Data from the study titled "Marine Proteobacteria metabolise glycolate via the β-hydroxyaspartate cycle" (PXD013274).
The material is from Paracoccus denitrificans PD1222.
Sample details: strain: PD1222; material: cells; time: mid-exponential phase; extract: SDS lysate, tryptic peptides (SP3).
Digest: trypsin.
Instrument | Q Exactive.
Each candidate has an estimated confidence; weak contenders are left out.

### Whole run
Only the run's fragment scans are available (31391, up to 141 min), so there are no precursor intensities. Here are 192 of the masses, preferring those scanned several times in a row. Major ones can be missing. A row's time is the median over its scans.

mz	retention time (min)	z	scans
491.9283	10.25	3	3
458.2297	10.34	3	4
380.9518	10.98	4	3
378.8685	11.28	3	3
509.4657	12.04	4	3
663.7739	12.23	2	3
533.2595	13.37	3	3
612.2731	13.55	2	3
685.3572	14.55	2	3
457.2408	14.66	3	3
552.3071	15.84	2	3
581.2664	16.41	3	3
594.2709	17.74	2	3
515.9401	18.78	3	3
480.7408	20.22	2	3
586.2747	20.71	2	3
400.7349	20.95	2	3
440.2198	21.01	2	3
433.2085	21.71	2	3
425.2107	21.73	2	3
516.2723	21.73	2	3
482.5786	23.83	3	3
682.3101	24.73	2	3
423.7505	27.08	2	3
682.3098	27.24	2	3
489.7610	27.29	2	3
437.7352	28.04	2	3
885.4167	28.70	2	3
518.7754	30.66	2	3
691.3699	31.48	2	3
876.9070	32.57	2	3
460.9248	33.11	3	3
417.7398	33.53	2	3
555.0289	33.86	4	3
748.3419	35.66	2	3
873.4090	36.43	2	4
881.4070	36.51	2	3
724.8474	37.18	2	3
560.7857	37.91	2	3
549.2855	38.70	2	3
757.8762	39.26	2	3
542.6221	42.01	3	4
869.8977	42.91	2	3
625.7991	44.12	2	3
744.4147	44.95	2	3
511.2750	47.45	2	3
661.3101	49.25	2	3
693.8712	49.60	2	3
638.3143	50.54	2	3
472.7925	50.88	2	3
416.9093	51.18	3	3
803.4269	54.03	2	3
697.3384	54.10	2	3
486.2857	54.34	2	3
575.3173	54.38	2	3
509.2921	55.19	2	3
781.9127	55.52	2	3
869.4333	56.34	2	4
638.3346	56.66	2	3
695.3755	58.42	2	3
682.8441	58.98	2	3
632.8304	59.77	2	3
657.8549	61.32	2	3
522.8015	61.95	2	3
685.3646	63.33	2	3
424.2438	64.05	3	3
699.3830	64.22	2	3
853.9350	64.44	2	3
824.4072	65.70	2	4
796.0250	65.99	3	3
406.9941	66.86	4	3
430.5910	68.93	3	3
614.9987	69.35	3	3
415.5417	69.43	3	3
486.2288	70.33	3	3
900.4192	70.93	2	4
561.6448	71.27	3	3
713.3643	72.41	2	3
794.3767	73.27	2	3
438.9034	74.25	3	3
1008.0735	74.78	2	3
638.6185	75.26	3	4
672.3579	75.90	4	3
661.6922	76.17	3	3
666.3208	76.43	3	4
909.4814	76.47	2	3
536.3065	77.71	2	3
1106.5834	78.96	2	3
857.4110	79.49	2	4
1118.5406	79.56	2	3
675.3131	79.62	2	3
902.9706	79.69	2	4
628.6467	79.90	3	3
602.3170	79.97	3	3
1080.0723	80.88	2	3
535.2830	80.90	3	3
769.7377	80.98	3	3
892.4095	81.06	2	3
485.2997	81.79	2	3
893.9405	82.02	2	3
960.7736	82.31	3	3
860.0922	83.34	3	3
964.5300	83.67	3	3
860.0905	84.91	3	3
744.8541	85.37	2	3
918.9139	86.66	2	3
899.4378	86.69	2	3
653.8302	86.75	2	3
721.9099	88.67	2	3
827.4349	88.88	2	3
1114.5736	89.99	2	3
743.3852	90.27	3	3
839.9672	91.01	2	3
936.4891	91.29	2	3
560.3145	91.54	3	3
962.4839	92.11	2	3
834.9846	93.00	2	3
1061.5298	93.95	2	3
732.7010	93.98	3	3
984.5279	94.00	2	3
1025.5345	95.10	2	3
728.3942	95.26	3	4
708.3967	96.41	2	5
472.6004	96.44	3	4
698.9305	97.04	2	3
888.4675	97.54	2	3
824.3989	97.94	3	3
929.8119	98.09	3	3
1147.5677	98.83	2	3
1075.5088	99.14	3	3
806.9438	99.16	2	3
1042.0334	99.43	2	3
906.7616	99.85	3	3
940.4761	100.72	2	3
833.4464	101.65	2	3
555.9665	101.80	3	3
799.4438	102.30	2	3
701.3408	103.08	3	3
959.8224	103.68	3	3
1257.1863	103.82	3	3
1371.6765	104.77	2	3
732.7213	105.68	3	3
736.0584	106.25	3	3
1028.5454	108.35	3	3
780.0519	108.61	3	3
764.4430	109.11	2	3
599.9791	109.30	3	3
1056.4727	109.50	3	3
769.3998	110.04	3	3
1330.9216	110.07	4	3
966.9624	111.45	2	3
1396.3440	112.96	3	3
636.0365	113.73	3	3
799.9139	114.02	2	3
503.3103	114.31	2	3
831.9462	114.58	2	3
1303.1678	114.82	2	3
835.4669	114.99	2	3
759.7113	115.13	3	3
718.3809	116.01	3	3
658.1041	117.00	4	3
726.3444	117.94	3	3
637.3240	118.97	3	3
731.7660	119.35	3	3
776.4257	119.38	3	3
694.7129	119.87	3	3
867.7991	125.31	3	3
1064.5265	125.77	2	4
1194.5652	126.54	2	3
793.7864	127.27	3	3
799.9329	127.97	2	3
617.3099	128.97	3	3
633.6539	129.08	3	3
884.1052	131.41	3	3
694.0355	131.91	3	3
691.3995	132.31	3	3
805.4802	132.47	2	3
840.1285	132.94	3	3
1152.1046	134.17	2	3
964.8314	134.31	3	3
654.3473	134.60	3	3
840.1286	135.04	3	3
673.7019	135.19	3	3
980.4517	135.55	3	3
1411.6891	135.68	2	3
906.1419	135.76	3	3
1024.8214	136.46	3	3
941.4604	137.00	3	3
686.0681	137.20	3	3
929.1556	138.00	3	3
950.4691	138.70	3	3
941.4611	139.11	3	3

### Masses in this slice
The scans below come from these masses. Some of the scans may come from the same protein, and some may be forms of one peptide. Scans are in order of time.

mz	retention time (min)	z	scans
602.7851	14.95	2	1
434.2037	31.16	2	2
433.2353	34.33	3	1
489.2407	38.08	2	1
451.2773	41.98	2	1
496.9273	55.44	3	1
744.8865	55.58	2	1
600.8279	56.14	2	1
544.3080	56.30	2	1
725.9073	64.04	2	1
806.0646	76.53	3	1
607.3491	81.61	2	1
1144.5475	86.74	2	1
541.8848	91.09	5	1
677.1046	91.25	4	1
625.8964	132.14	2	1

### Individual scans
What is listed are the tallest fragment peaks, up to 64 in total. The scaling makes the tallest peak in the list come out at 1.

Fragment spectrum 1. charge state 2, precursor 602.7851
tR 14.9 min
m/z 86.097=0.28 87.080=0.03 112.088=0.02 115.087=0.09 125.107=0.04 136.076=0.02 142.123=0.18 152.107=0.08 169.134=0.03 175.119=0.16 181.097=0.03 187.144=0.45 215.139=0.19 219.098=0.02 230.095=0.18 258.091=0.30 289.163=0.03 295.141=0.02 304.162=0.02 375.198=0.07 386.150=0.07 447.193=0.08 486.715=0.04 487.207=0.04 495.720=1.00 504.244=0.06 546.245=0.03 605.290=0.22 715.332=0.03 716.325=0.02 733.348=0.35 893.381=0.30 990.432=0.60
Best match: LTPC[Carbamidomethyl]QTEAER
P(correct): 0.99
Alternatives: -
From: Short-chain dehydrogenase/reductase SDR (Pden_3714, A1B8D7)
Identified fragments:
- y1, 175.119
- y2, 304.162
- y3, 375.198
- y4, 504.244
- y5, 605.290
- y6, 733.348
- y7, 893.381
- y7++, 447.193
- y8, 990.432
- y8++, 495.720
- y9++, 546.245
- b2, 215.139
- y6-H2O, 715.332
- y6-NH3, 716.325
- y8-H2O++, 486.715
- a2, 187.144
- internal-PC[Carbamidomethyl]-CO, 230.095
- internal-PC[Carbamidomethyl], 258.091
- internal-PC[Carbamidomethyl]Q, 386.150
- L/I immonium, 86.097
- R-NH3 immonium, 112.088

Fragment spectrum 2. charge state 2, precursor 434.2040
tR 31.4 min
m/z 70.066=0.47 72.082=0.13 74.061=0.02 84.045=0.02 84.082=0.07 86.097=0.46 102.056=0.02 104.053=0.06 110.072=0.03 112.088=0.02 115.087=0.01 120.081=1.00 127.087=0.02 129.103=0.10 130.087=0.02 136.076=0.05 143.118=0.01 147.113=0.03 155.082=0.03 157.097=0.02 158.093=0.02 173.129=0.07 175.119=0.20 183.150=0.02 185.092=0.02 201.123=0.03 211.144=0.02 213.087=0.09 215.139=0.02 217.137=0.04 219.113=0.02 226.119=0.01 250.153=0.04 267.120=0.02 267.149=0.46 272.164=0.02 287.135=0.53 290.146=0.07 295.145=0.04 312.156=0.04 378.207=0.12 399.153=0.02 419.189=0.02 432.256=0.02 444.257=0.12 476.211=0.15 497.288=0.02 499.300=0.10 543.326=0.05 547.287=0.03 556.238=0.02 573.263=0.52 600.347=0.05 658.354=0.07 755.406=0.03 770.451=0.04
Best match: FFPGEDR
P(correct): 0.99
Alternatives: -
From: Short-chain dehydrogenase/reductase SDR (Pden_3714, A1B8D7)
Identified fragments:
- y1, 175.119
- y2, 290.146
- y3, 419.189
- y4, 476.211
- y5, 573.263
- y5++, 287.135
- b2, 295.145
- y1-NH3, 158.093
- y5-NH3, 556.238
- a2, 267.149
- internal-PG-CO, 127.087
- internal-PG, 155.082
- internal-PGED, 399.153
- P immonium, 70.066
- E-H2O immonium, 84.045
- E immonium, 102.056
- R-NH3 immonium, 112.088
- F immonium, 120.081

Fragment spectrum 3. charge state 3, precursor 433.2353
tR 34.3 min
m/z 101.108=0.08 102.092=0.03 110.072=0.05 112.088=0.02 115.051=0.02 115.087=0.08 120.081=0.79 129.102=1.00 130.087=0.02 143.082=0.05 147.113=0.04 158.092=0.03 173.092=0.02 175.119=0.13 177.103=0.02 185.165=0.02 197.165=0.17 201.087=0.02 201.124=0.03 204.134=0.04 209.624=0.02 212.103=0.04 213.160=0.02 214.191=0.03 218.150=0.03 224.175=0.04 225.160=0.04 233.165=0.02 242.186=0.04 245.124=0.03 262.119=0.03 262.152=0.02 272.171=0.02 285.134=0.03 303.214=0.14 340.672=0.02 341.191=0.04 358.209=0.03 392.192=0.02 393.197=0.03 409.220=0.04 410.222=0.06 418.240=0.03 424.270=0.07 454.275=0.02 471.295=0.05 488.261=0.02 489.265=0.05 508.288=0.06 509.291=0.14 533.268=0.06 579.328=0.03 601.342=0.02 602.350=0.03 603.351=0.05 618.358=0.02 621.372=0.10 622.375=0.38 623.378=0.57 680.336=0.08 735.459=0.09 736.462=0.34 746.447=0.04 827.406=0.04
Best match: KGTALFFDDKR
P(correct): 0.99
Alternatives: -
From: Short-chain dehydrogenase/reductase SDR (Pden_3714, A1B8D7)
Identified fragments:
- y1, 175.119
- y2, 303.214
- y3, 418.240
- y3++, 209.624
- y4, 533.268
- y5, 680.336
- y5++, 340.672
- y6, 827.406
- b4, 358.209
- b5, 471.295
- b6, 618.358
- y1-NH3, 158.092
- a1, 101.108
- R-NH3 immonium, 112.088
- F immonium, 120.081
Likely co-fragmented peptide: GGFLFHGK, 2+, precursor 431.73. Ions: b2 115.051, y1 147.113, y2 204.134, b3 262.119, y3 341.191, y4 488.261, y5 601.342

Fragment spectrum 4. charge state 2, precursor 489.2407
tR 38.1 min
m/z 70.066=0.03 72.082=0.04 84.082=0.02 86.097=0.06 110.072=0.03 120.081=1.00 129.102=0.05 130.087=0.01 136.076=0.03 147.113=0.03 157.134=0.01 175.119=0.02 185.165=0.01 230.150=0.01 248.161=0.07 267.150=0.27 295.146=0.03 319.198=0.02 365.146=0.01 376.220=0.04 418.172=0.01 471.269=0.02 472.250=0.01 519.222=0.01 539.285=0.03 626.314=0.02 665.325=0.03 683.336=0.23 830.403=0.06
Best match: FFGSYGATK
P(correct): 0.99
Alternatives: -
From: Short-chain dehydrogenase/reductase SDR (Pden_3714, A1B8D7)
Identified fragments:
- y1, 147.113
- y2, 248.161
- y3, 319.198
- y4, 376.220
- y5, 539.285
- y6, 626.314
- y7, 683.336
- y8, 830.403
- b2, 295.146
- y1-H2O, 129.102
- y1-NH3, 130.087
- y2-H2O, 230.150
- y7-H2O, 665.325
- a2, 267.150
- internal-GSYG, 365.146
- K-NH3 immonium, 84.082
- F immonium, 120.081
- Y immonium, 136.076

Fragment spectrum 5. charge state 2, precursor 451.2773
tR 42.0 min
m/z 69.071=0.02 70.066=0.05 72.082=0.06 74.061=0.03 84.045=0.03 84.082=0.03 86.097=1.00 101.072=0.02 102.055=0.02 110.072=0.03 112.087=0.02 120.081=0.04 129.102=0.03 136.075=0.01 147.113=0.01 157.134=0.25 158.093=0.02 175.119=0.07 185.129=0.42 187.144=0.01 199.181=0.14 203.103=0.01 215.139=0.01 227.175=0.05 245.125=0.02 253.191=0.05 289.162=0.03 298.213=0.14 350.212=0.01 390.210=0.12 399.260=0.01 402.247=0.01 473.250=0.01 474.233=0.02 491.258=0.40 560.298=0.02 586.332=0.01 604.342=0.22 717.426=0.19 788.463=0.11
Best match: IALITGASR
P(correct): 0.99
Alternatives: -
From: Short-chain dehydrogenase/reductase SDR (Pden_3714, A1B8D7)
Identified fragments:
- y1, 175.119
- y4, 390.210
- y5, 491.258
- y6, 604.342
- y7, 717.426
- y8, 788.463
- b2, 185.129
- b3, 298.213
- y1-NH3, 158.093
- y2-NH3, 245.125
- y5-H2O, 473.250
- y5-NH3, 474.233
- y6-H2O, 586.332
- y7-H2O++, 350.212
- a2, 157.134
- internal-IT-CO, 187.144
- internal-LI-CO, 199.181
- internal-IT, 215.139
- internal-LI, 227.175
- internal-ALIT, 399.260
- T immonium, 74.061
- L/I immonium, 86.097
- R-NH3 immonium, 112.087

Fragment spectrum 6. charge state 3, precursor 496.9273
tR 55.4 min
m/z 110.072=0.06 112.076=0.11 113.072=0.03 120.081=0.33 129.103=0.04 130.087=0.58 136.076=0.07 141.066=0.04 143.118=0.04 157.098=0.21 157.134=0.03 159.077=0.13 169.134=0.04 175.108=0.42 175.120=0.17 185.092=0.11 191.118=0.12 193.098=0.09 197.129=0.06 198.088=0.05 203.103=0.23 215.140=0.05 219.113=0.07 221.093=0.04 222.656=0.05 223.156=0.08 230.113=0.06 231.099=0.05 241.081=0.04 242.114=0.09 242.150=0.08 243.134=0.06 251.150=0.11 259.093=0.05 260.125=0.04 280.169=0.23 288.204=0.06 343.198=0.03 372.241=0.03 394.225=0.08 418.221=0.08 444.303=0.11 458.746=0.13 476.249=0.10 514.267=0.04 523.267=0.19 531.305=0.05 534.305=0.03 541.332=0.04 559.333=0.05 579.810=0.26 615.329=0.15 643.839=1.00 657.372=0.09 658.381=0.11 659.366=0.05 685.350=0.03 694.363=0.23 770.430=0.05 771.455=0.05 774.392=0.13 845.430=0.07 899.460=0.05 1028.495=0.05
Best match: TTGALEELDDRIR
P(correct): 0.99
Alternatives: -
From: Short-chain dehydrogenase/reductase SDR (Pden_3714, A1B8D7)
Identified fragments:
- y1, 175.120
- y2, 288.204
- y3, 444.303
- y3++, 222.656
- y4, 559.333
- y4++, 280.169
- y6++, 394.225
- y7++, 458.746
- y8++, 523.267
- y9++, 579.810
- y10++, 615.329
- y11++, 643.839
- y12++, 694.363
- b2, 203.103
- b3, 260.125
- y7-NH3, 899.460
- y8-NH3, 1028.495
- y8-H2O++, 514.267
- b2-H2O, 185.092
- b3-H2O, 242.114
- a2, 175.108
- internal-TG-H2O, 141.066
- internal-TG, 159.077
- internal-LE-CO, 215.140
- internal-TGA, 230.113
- internal-EE-CO, 231.099
- internal-EE-H2O, 241.081
- internal-GAL, 242.150
- internal-LE, 243.134
- internal-EE, 259.093
- internal-TGAL, 343.198

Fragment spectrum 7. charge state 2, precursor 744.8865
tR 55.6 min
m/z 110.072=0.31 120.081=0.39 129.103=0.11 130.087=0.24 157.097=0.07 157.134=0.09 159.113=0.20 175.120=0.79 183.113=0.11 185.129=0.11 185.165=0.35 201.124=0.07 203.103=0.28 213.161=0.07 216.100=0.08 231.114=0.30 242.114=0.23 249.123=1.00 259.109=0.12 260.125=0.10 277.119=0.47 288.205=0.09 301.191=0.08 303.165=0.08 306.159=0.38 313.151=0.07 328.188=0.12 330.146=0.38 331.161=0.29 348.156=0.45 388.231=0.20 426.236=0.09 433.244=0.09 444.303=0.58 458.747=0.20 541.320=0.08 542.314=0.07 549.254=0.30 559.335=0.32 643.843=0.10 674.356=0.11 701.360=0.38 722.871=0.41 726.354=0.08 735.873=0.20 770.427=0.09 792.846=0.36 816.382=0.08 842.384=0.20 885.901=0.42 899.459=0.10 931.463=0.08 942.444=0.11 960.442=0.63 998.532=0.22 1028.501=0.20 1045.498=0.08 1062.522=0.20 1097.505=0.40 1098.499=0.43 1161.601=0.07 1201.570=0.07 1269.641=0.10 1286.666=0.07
The same neutral mass as scan 6, at another charge and at about the same time. The peaks in common include that scan's b2, b3, y1, y2, y3, y4, y7++ and y11++.
Best match: TTGALEELDDRIR
P(correct): 0.99
Alternatives: -
From: Short-chain dehydrogenase/reductase SDR (Pden_3714, A1B8D7)
Identified fragments:
- y1, 175.120
- y2, 288.205
- y3, 444.303
- y4, 559.335
- y5, 674.356
- y7++, 458.747
- y11, 1286.666
- y11++, 643.843
- b2, 203.103
- b3, 260.125
- b4, 331.161
- b11, 1201.570
- y4-H2O, 541.320
- y4-NH3, 542.314
- y6-NH3, 770.427
- y7-NH3, 899.459
- y8-NH3, 1028.501
- y11-NH3, 1269.641
- b3-H2O, 242.114
- b4-H2O, 313.151
- b5-H2O, 426.236
- a4, 303.165
- p-H2O++, 735.873

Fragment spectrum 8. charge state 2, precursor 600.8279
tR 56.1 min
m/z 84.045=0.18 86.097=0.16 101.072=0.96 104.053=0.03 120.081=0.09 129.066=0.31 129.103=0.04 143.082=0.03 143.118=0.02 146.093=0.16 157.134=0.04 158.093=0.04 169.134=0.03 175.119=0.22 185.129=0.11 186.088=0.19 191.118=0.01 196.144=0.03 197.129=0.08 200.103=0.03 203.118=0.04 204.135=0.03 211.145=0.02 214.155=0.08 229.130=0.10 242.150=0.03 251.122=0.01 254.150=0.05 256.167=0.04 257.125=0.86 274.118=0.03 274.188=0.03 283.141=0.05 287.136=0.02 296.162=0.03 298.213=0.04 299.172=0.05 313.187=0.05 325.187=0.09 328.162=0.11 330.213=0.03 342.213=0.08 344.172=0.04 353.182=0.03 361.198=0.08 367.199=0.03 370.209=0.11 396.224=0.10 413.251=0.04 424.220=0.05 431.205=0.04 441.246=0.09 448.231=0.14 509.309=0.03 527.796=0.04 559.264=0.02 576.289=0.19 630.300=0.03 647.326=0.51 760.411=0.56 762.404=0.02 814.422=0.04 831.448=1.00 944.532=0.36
Best match: AGQIALAQSWR
P(correct): 0.99
Alternatives: -
From: Short-chain dehydrogenase/reductase SDR (Pden_3714, A1B8D7)
Identified fragments:
- y1, 175.119
- y2, 361.198
- y3, 448.231
- y4, 576.289
- y5, 647.326
- y6, 760.411
- y7, 831.448
- y8, 944.532
- b2, 129.066
- b3, 257.125
- b4, 370.209
- b5, 441.246
- y1-NH3, 158.093
- y2-NH3, 344.172
- y3-NH3, 431.205
- y4-NH3, 559.264
- y5-NH3, 630.300
- y7-NH3, 814.422
- y9-H2O++, 527.796
- b4-NH3, 353.182
- b5-NH3, 424.220
- a2, 101.072
- a3, 229.130
- a4, 342.213
- a5, 413.251
- internal-IA-CO, 157.134
- internal-IA, 185.129
- internal-GQ, 186.088
- internal-AQ, 200.103
- internal-QI-CO, 214.155
- internal-QI, 242.150
- internal-ALA, 256.167
- internal-SW, 274.118
- internal-AQS, 287.136
- internal-IAL, 298.213
- internal-GQI, 299.172
- internal-QIA, 313.187
- Q-NH3 immonium, 84.045
- L/I immonium, 86.097

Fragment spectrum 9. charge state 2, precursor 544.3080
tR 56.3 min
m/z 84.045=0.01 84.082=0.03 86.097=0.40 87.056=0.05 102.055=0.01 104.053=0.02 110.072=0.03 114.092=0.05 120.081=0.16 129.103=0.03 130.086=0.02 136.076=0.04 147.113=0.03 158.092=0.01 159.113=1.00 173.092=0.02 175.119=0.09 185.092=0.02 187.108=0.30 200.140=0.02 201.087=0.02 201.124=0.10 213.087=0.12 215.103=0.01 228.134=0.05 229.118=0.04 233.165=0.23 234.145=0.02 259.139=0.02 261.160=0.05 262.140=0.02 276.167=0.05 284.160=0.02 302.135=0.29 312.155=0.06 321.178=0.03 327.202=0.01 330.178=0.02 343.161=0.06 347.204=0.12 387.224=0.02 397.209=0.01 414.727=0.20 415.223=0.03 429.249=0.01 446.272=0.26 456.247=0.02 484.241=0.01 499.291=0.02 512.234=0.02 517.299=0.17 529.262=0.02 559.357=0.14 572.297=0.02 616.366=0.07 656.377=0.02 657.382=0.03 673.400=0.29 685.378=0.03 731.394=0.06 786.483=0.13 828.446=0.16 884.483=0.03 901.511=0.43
Best match: SVDLNIVATR
P(correct): 0.99
Alternatives: -
From: Short-chain dehydrogenase/reductase SDR (Pden_3714, A1B8D7)
Identified fragments:
- y1, 175.119
- y2, 276.167
- y3, 347.204
- y4, 446.272
- y5, 559.357
- y6, 673.400
- y7, 786.483
- y8, 901.511
- b2, 187.108
- b3, 302.135
- b4, 415.223
- b5, 529.262
- y1-NH3, 158.092
- y2-NH3, 259.139
- y3-NH3, 330.178
- y4-NH3, 429.249
- y6-NH3, 656.377
- y8-NH3, 884.483
- b4-H2O, 397.209
- b5-NH3, 512.234
- a2, 159.113
- a4, 387.224
- internal-AT, 173.092
- internal-LN-CO, 200.140
- internal-DL-CO, 201.124
- internal-VD, 215.103
- internal-LN, 228.134
- internal-DL, 229.118
- internal-NIV, 327.202
- internal-DLN, 343.161
- internal-DLNI, 456.247
- L/I immonium, 86.097
- N immonium, 87.056

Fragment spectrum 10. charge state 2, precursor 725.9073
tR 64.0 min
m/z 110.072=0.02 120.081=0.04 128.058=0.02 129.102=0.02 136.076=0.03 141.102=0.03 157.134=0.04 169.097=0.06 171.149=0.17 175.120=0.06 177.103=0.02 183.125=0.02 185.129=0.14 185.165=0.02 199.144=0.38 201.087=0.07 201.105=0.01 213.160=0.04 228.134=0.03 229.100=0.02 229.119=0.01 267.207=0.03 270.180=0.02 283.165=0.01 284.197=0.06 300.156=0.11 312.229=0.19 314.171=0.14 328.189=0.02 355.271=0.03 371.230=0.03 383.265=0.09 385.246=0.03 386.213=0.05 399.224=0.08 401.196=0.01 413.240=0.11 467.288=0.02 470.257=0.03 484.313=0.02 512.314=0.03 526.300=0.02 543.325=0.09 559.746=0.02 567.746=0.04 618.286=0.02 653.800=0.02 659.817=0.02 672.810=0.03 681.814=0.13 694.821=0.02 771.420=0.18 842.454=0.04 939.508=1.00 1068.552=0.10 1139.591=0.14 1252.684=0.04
Best match: VVIAEPAPMPTAVR
P(correct): 0.99
Alternatives: -
From: Short-chain dehydrogenase/reductase SDR (Pden_3714, A1B8D7)
Identified fragments:
- y1, 175.120
- y5, 543.325
- y7, 771.420
- y7++, 386.213
- y8, 842.454
- y9, 939.508
- y9++, 470.257
- y10, 1068.552
- y11, 1139.591
- y12, 1252.684
- b2, 199.144
- b3, 312.229
- b4, 383.265
- b5, 512.314
- y5-NH3, 526.300
- a2, 171.149
- a4, 355.271
- a5, 484.313
- internal-PA-CO, 141.102
- internal-IA-CO, 157.134
- internal-PA, 169.097
- internal-IA, 185.129
- internal-VI-CO, 185.165
- internal-AE, 201.087
- internal-PM-CO, 201.105
- internal-VI, 213.160
- internal-PM, 229.100
- internal-VIA, 284.197
- internal-IAE, 314.171
- internal-VIAE, 413.240

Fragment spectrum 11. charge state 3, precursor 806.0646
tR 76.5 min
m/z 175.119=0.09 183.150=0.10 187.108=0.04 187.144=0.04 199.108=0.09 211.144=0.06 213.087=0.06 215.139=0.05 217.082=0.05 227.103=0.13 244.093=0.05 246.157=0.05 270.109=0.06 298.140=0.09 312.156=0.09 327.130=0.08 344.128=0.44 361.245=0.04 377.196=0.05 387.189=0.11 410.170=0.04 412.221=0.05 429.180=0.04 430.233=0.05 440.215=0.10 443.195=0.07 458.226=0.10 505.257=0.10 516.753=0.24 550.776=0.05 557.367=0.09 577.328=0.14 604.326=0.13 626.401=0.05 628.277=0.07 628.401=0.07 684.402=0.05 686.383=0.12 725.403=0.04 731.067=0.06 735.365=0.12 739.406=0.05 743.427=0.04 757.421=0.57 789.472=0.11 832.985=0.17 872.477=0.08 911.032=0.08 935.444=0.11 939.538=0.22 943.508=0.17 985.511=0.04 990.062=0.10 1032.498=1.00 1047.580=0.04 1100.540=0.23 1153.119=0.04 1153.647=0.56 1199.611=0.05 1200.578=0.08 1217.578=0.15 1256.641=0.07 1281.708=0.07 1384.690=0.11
Best match: KAGGSATLAPMDVGQPEAMVQMAR
P(correct): 0.99
Alternatives: -
From: Short-chain dehydrogenase/reductase SDR (Pden_3714, A1B8D7)
Identified fragments:
- y1, 175.119
- y2, 246.157
- y3, 377.196
- y4, 505.257
- y5, 604.326
- y6, 735.365
- y8, 935.444
- y9, 1032.498
- y9++, 516.753
- y11, 1217.578
- b8, 686.383
- b9, 757.421
- b11, 985.511
- b12, 1100.540
- b12++, 550.776
- b13, 1199.611
- b14, 1256.641
- b15, 1384.690
- b9-H2O, 739.406
- internal-TL-CO, 187.144
- internal-PE-CO, 199.108
- internal-TL, 215.139
- internal-PE, 227.103
- internal-PEA, 298.140
- internal-PMD, 344.128
- internal-PEAM, 429.180
- internal-PMDV, 443.195
- internal-PMDVGQ, 628.277

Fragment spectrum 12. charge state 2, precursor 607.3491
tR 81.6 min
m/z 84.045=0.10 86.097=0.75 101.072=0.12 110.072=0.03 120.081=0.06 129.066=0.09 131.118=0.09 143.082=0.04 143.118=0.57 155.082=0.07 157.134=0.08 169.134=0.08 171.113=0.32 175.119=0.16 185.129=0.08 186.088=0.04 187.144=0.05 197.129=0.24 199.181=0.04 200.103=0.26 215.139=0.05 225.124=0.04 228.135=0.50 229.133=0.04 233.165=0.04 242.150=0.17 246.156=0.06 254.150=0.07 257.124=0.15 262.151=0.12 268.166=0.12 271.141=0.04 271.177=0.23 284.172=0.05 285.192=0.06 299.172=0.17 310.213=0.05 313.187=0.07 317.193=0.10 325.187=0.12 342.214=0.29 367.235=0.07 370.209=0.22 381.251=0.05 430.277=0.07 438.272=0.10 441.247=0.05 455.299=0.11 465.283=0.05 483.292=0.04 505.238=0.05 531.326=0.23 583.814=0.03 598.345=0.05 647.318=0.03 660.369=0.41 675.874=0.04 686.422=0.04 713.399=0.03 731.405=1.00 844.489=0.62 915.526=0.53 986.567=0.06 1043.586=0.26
Best match: GLGAALAETLAAR
P(correct): 0.99
Alternatives: -
From: Short-chain dehydrogenase/reductase SDR (Pden_3714, A1B8D7)
Identified fragments:
- y1, 175.119
- y2, 246.156
- y3, 317.193
- y4, 430.277
- y5, 531.326
- y6, 660.369
- y7, 731.405
- y8, 844.489
- y9, 915.526
- y10, 986.567
- y11, 1043.586
- b2, 171.113
- b3, 228.135
- b4, 299.172
- b5, 370.209
- b6, 483.292
- y7-H2O, 713.399
- b6-H2O, 465.283
- a2, 143.118
- a4, 271.177
- a5, 342.214
- a6, 455.299
- p-H2O++, 598.345
- internal-GA-CO, 101.072
- internal-GA, 129.066
- internal-AA, 143.082
- internal-AL-CO, 157.134
- internal-AL, 185.129
- internal-TL-CO, 187.144
- internal-TL-H2O, 197.129
- internal-GAA, 200.103
- internal-TL, 215.139
- internal-LGA, 242.150
- internal-LGAA, 313.187
- E-H2O immonium, 84.045
- L/I immonium, 86.097

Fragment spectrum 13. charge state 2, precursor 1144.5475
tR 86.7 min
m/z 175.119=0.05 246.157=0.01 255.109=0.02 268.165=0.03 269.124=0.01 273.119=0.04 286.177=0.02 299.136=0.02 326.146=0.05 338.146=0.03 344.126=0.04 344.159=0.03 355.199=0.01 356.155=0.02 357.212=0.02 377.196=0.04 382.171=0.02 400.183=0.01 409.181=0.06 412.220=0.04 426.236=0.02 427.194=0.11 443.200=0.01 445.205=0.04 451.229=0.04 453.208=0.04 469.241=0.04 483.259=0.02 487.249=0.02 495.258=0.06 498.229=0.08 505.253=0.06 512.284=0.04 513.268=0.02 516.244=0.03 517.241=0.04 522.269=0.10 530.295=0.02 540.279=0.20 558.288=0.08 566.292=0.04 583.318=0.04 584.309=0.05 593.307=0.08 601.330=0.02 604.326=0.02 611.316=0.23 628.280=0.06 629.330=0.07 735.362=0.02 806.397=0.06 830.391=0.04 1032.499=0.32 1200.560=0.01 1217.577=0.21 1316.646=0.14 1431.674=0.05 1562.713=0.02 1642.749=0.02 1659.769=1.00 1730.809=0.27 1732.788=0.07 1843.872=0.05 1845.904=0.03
Compared with scan 11, this peptide measures about 128.09 Da lighter. Shared peaks include that scan's y1, y2, y3, y4, y5, y6, y9 and y11. Moved by the same mass: scan 11's b8 to 558.288 (b7 here), b9 to 629.330 (b8 here).
Best match: AGGSATLAPMDVGQPEAMVQMAR
P(correct): 0.99
Alternatives: -
From: Short-chain dehydrogenase/reductase SDR (Pden_3714, A1B8D7)
Identified fragments:
- y1, 175.119
- y2, 246.157
- y3, 377.196
- y4, 505.253
- y5, 604.326
- y6, 735.362
- y7, 806.397
- y9, 1032.499
- y11, 1217.577
- y12, 1316.646
- y13, 1431.674
- y14, 1562.713
- y15, 1659.769
- y15++, 830.391
- y16, 1730.809
- y17, 1843.872
- b4, 273.119
- b5, 344.159
- b6, 445.205
- b7, 558.288
- b8, 629.330
- y4-H2O, 487.249
- y11-NH3, 1200.560
- y15-NH3, 1642.749
- b4-H2O, 255.109
- b5-H2O, 326.146
- b6-H2O, 427.194
- b7-H2O, 540.279
- b8-H2O, 611.316
- a7, 530.295
- a8, 601.330
- internal-ATL-H2O, 268.165
- internal-ATL, 286.177
- internal-PMD, 344.126
- internal-ATLA, 357.212
- internal-DVGQ, 400.183
- internal-PMDV, 443.200
- internal-PMDVGQ, 628.280

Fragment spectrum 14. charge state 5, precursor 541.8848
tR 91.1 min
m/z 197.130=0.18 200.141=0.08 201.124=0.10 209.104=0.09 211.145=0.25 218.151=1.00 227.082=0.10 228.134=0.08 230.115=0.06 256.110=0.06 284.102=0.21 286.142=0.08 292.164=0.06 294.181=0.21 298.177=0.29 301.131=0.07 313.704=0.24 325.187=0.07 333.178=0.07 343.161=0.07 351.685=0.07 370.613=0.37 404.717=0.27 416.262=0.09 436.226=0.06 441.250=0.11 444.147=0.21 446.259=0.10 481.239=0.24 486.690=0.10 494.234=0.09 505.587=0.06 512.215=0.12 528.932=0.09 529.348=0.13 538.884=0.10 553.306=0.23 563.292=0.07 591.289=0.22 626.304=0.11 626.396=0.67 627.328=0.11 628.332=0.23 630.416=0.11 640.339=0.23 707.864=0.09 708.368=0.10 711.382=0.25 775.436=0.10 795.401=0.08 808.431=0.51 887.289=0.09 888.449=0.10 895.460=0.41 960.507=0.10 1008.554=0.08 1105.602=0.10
Best match: WGGLDLWAHTAIHAAPLSPAGHIDAK
P(correct): 0.90
Alternatives: -
From: Short-chain dehydrogenase/reductase SDR (Pden_3714, A1B8D7)
Identified fragments:
- y2, 218.151
- y3, 333.178
- y4, 446.259
- y5++, 292.164
- y6, 640.339
- y7, 711.382
- y8, 808.431
- y8++, 404.717
- y9, 895.460
- y10, 1008.554
- y11, 1105.602
- y11++, 553.306
- b3, 301.131
- b21+++, 708.368
- y2-H2O, 200.141
- y2-NH3, 201.124
- internal-GGL, 228.134
- internal-GLD, 286.142
- internal-PLS, 298.177
- internal-GGLD, 343.161
- internal-PAGHID, 591.289

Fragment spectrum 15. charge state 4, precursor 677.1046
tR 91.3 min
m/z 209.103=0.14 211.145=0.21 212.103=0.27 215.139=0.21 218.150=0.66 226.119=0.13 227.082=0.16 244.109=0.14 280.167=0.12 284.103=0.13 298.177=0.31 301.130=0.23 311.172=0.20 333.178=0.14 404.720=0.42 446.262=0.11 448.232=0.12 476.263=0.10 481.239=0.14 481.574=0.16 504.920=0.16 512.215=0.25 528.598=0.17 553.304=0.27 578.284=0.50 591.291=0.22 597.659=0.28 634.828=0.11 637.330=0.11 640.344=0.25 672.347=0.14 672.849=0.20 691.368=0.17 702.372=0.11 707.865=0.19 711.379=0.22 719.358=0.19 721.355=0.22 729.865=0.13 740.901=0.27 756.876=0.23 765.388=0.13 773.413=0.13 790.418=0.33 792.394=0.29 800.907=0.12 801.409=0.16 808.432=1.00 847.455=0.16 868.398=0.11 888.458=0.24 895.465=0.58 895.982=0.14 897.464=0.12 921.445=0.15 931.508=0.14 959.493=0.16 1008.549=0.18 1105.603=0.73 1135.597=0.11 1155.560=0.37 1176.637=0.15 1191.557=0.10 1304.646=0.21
Same neutral mass as scan 14, in a different charge state and at about the same time. The peaks in common include scan 14's y6, y7, y8, y8++, y9, y10, y11 and y11++.
Best match: WGGLDLWAHTAIHAAPLSPAGHIDAK
P(correct): 0.99
Alternatives: -
From: Short-chain dehydrogenase/reductase SDR (Pden_3714, A1B8D7)
Identified fragments:
- y2, 218.150
- y3, 333.178
- y4, 446.262
- y6, 640.344
- y7, 711.379
- y8, 808.432
- y8++, 404.720
- y9, 895.465
- y9++, 448.232
- y10, 1008.549
- y11, 1105.603
- y11++, 553.304
- y12, 1176.637
- b2, 244.109
- b3, 301.130
- b13++, 729.865
- b14++, 765.388
- b15++, 800.907
- y8-H2O, 790.418
- y15-NH3++, 740.901
- p-NH3++++, 672.849
- internal-AH, 209.103
- internal-PL, 211.145
- internal-PAG, 226.119
- internal-PLS-H2O, 280.167
- internal-PLS, 298.177
- internal-PAGHI, 476.263
- internal-PAGHID, 591.291
- b15++ isotope, 801.409

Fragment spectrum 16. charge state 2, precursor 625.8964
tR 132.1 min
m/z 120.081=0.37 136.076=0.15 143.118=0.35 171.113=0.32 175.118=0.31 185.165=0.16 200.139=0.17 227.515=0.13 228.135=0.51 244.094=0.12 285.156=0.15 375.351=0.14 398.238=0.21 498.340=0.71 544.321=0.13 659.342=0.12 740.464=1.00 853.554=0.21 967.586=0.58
Best match: GLINLIEPLLR
P(correct): 0.99
Alternatives: -
From: Short-chain dehydrogenase/reductase SDR (Pden_3714, A1B8D7)
Identified fragments:
- y1, 175.118
- y4, 498.340
- y6, 740.464
- y7, 853.554
- y8, 967.586
- b2, 171.113
- b4, 398.238
- a2, 143.118
- internal-IN-CO, 200.139
- internal-IN, 228.135

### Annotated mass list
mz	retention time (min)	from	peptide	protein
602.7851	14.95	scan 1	LTPC[Carbamidomethyl]QTEAER	Short-chain dehydrogenase/reductase SDR (A1B8D7)
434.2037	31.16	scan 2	FFPGEDR	Short-chain dehydrogenase/reductase SDR (A1B8D7)
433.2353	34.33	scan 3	KGTALFFDDKR	Short-chain dehydrogenase/reductase SDR (A1B8D7)
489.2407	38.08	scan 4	FFGSYGATK	Short-chain dehydrogenase/reductase SDR (A1B8D7)
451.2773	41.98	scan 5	IALITGASR	Short-chain dehydrogenase/reductase SDR (A1B8D7)
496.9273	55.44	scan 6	TTGALEELDDRIR	Short-chain dehydrogenase/reductase SDR (A1B8D7)
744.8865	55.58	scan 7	TTGALEELDDRIR	Short-chain dehydrogenase/reductase SDR (A1B8D7)
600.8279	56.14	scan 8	AGQIALAQSWR	Short-chain dehydrogenase/reductase SDR (A1B8D7)
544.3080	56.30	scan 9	SVDLNIVATR	Short-chain dehydrogenase/reductase SDR (A1B8D7)
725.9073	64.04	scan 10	VVIAEPAPMPTAVR	Short-chain dehydrogenase/reductase SDR (A1B8D7)
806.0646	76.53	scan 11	KAGGSATLAPMDVGQPEAMVQMAR	Short-chain dehydrogenase/reductase SDR (A1B8D7)
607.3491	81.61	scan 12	GLGAALAETLAAR	Short-chain dehydrogenase/reductase SDR (A1B8D7)
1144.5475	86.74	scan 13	AGGSATLAPMDVGQPEAMVQMAR	Short-chain dehydrogenase/reductase SDR (A1B8D7)
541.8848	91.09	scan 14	WGGLDLWAHTAIHAAPLSPAGHIDAK	Short-chain dehydrogenase/reductase SDR (A1B8D7)
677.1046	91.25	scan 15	WGGLDLWAHTAIHAAPLSPAGHIDAK	Short-chain dehydrogenase/reductase SDR (A1B8D7)
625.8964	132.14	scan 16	GLINLIEPLLR	Short-chain dehydrogenase/reductase SDR (A1B8D7)

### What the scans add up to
- Scans 1, 2, 3, 4, 5, 6, 7, 8, 9, 10, 11, 12, 13, 14, 15 and 16: 14 peptides of Short-chain dehydrogenase/reductase SDR (Pden_3714, A1B8D7). These scans cover residues 26-47, 57-93, 99-124, 129-149, 152-162, 167-186, 196-209, 212-218 and 221-230 of its 236 residues.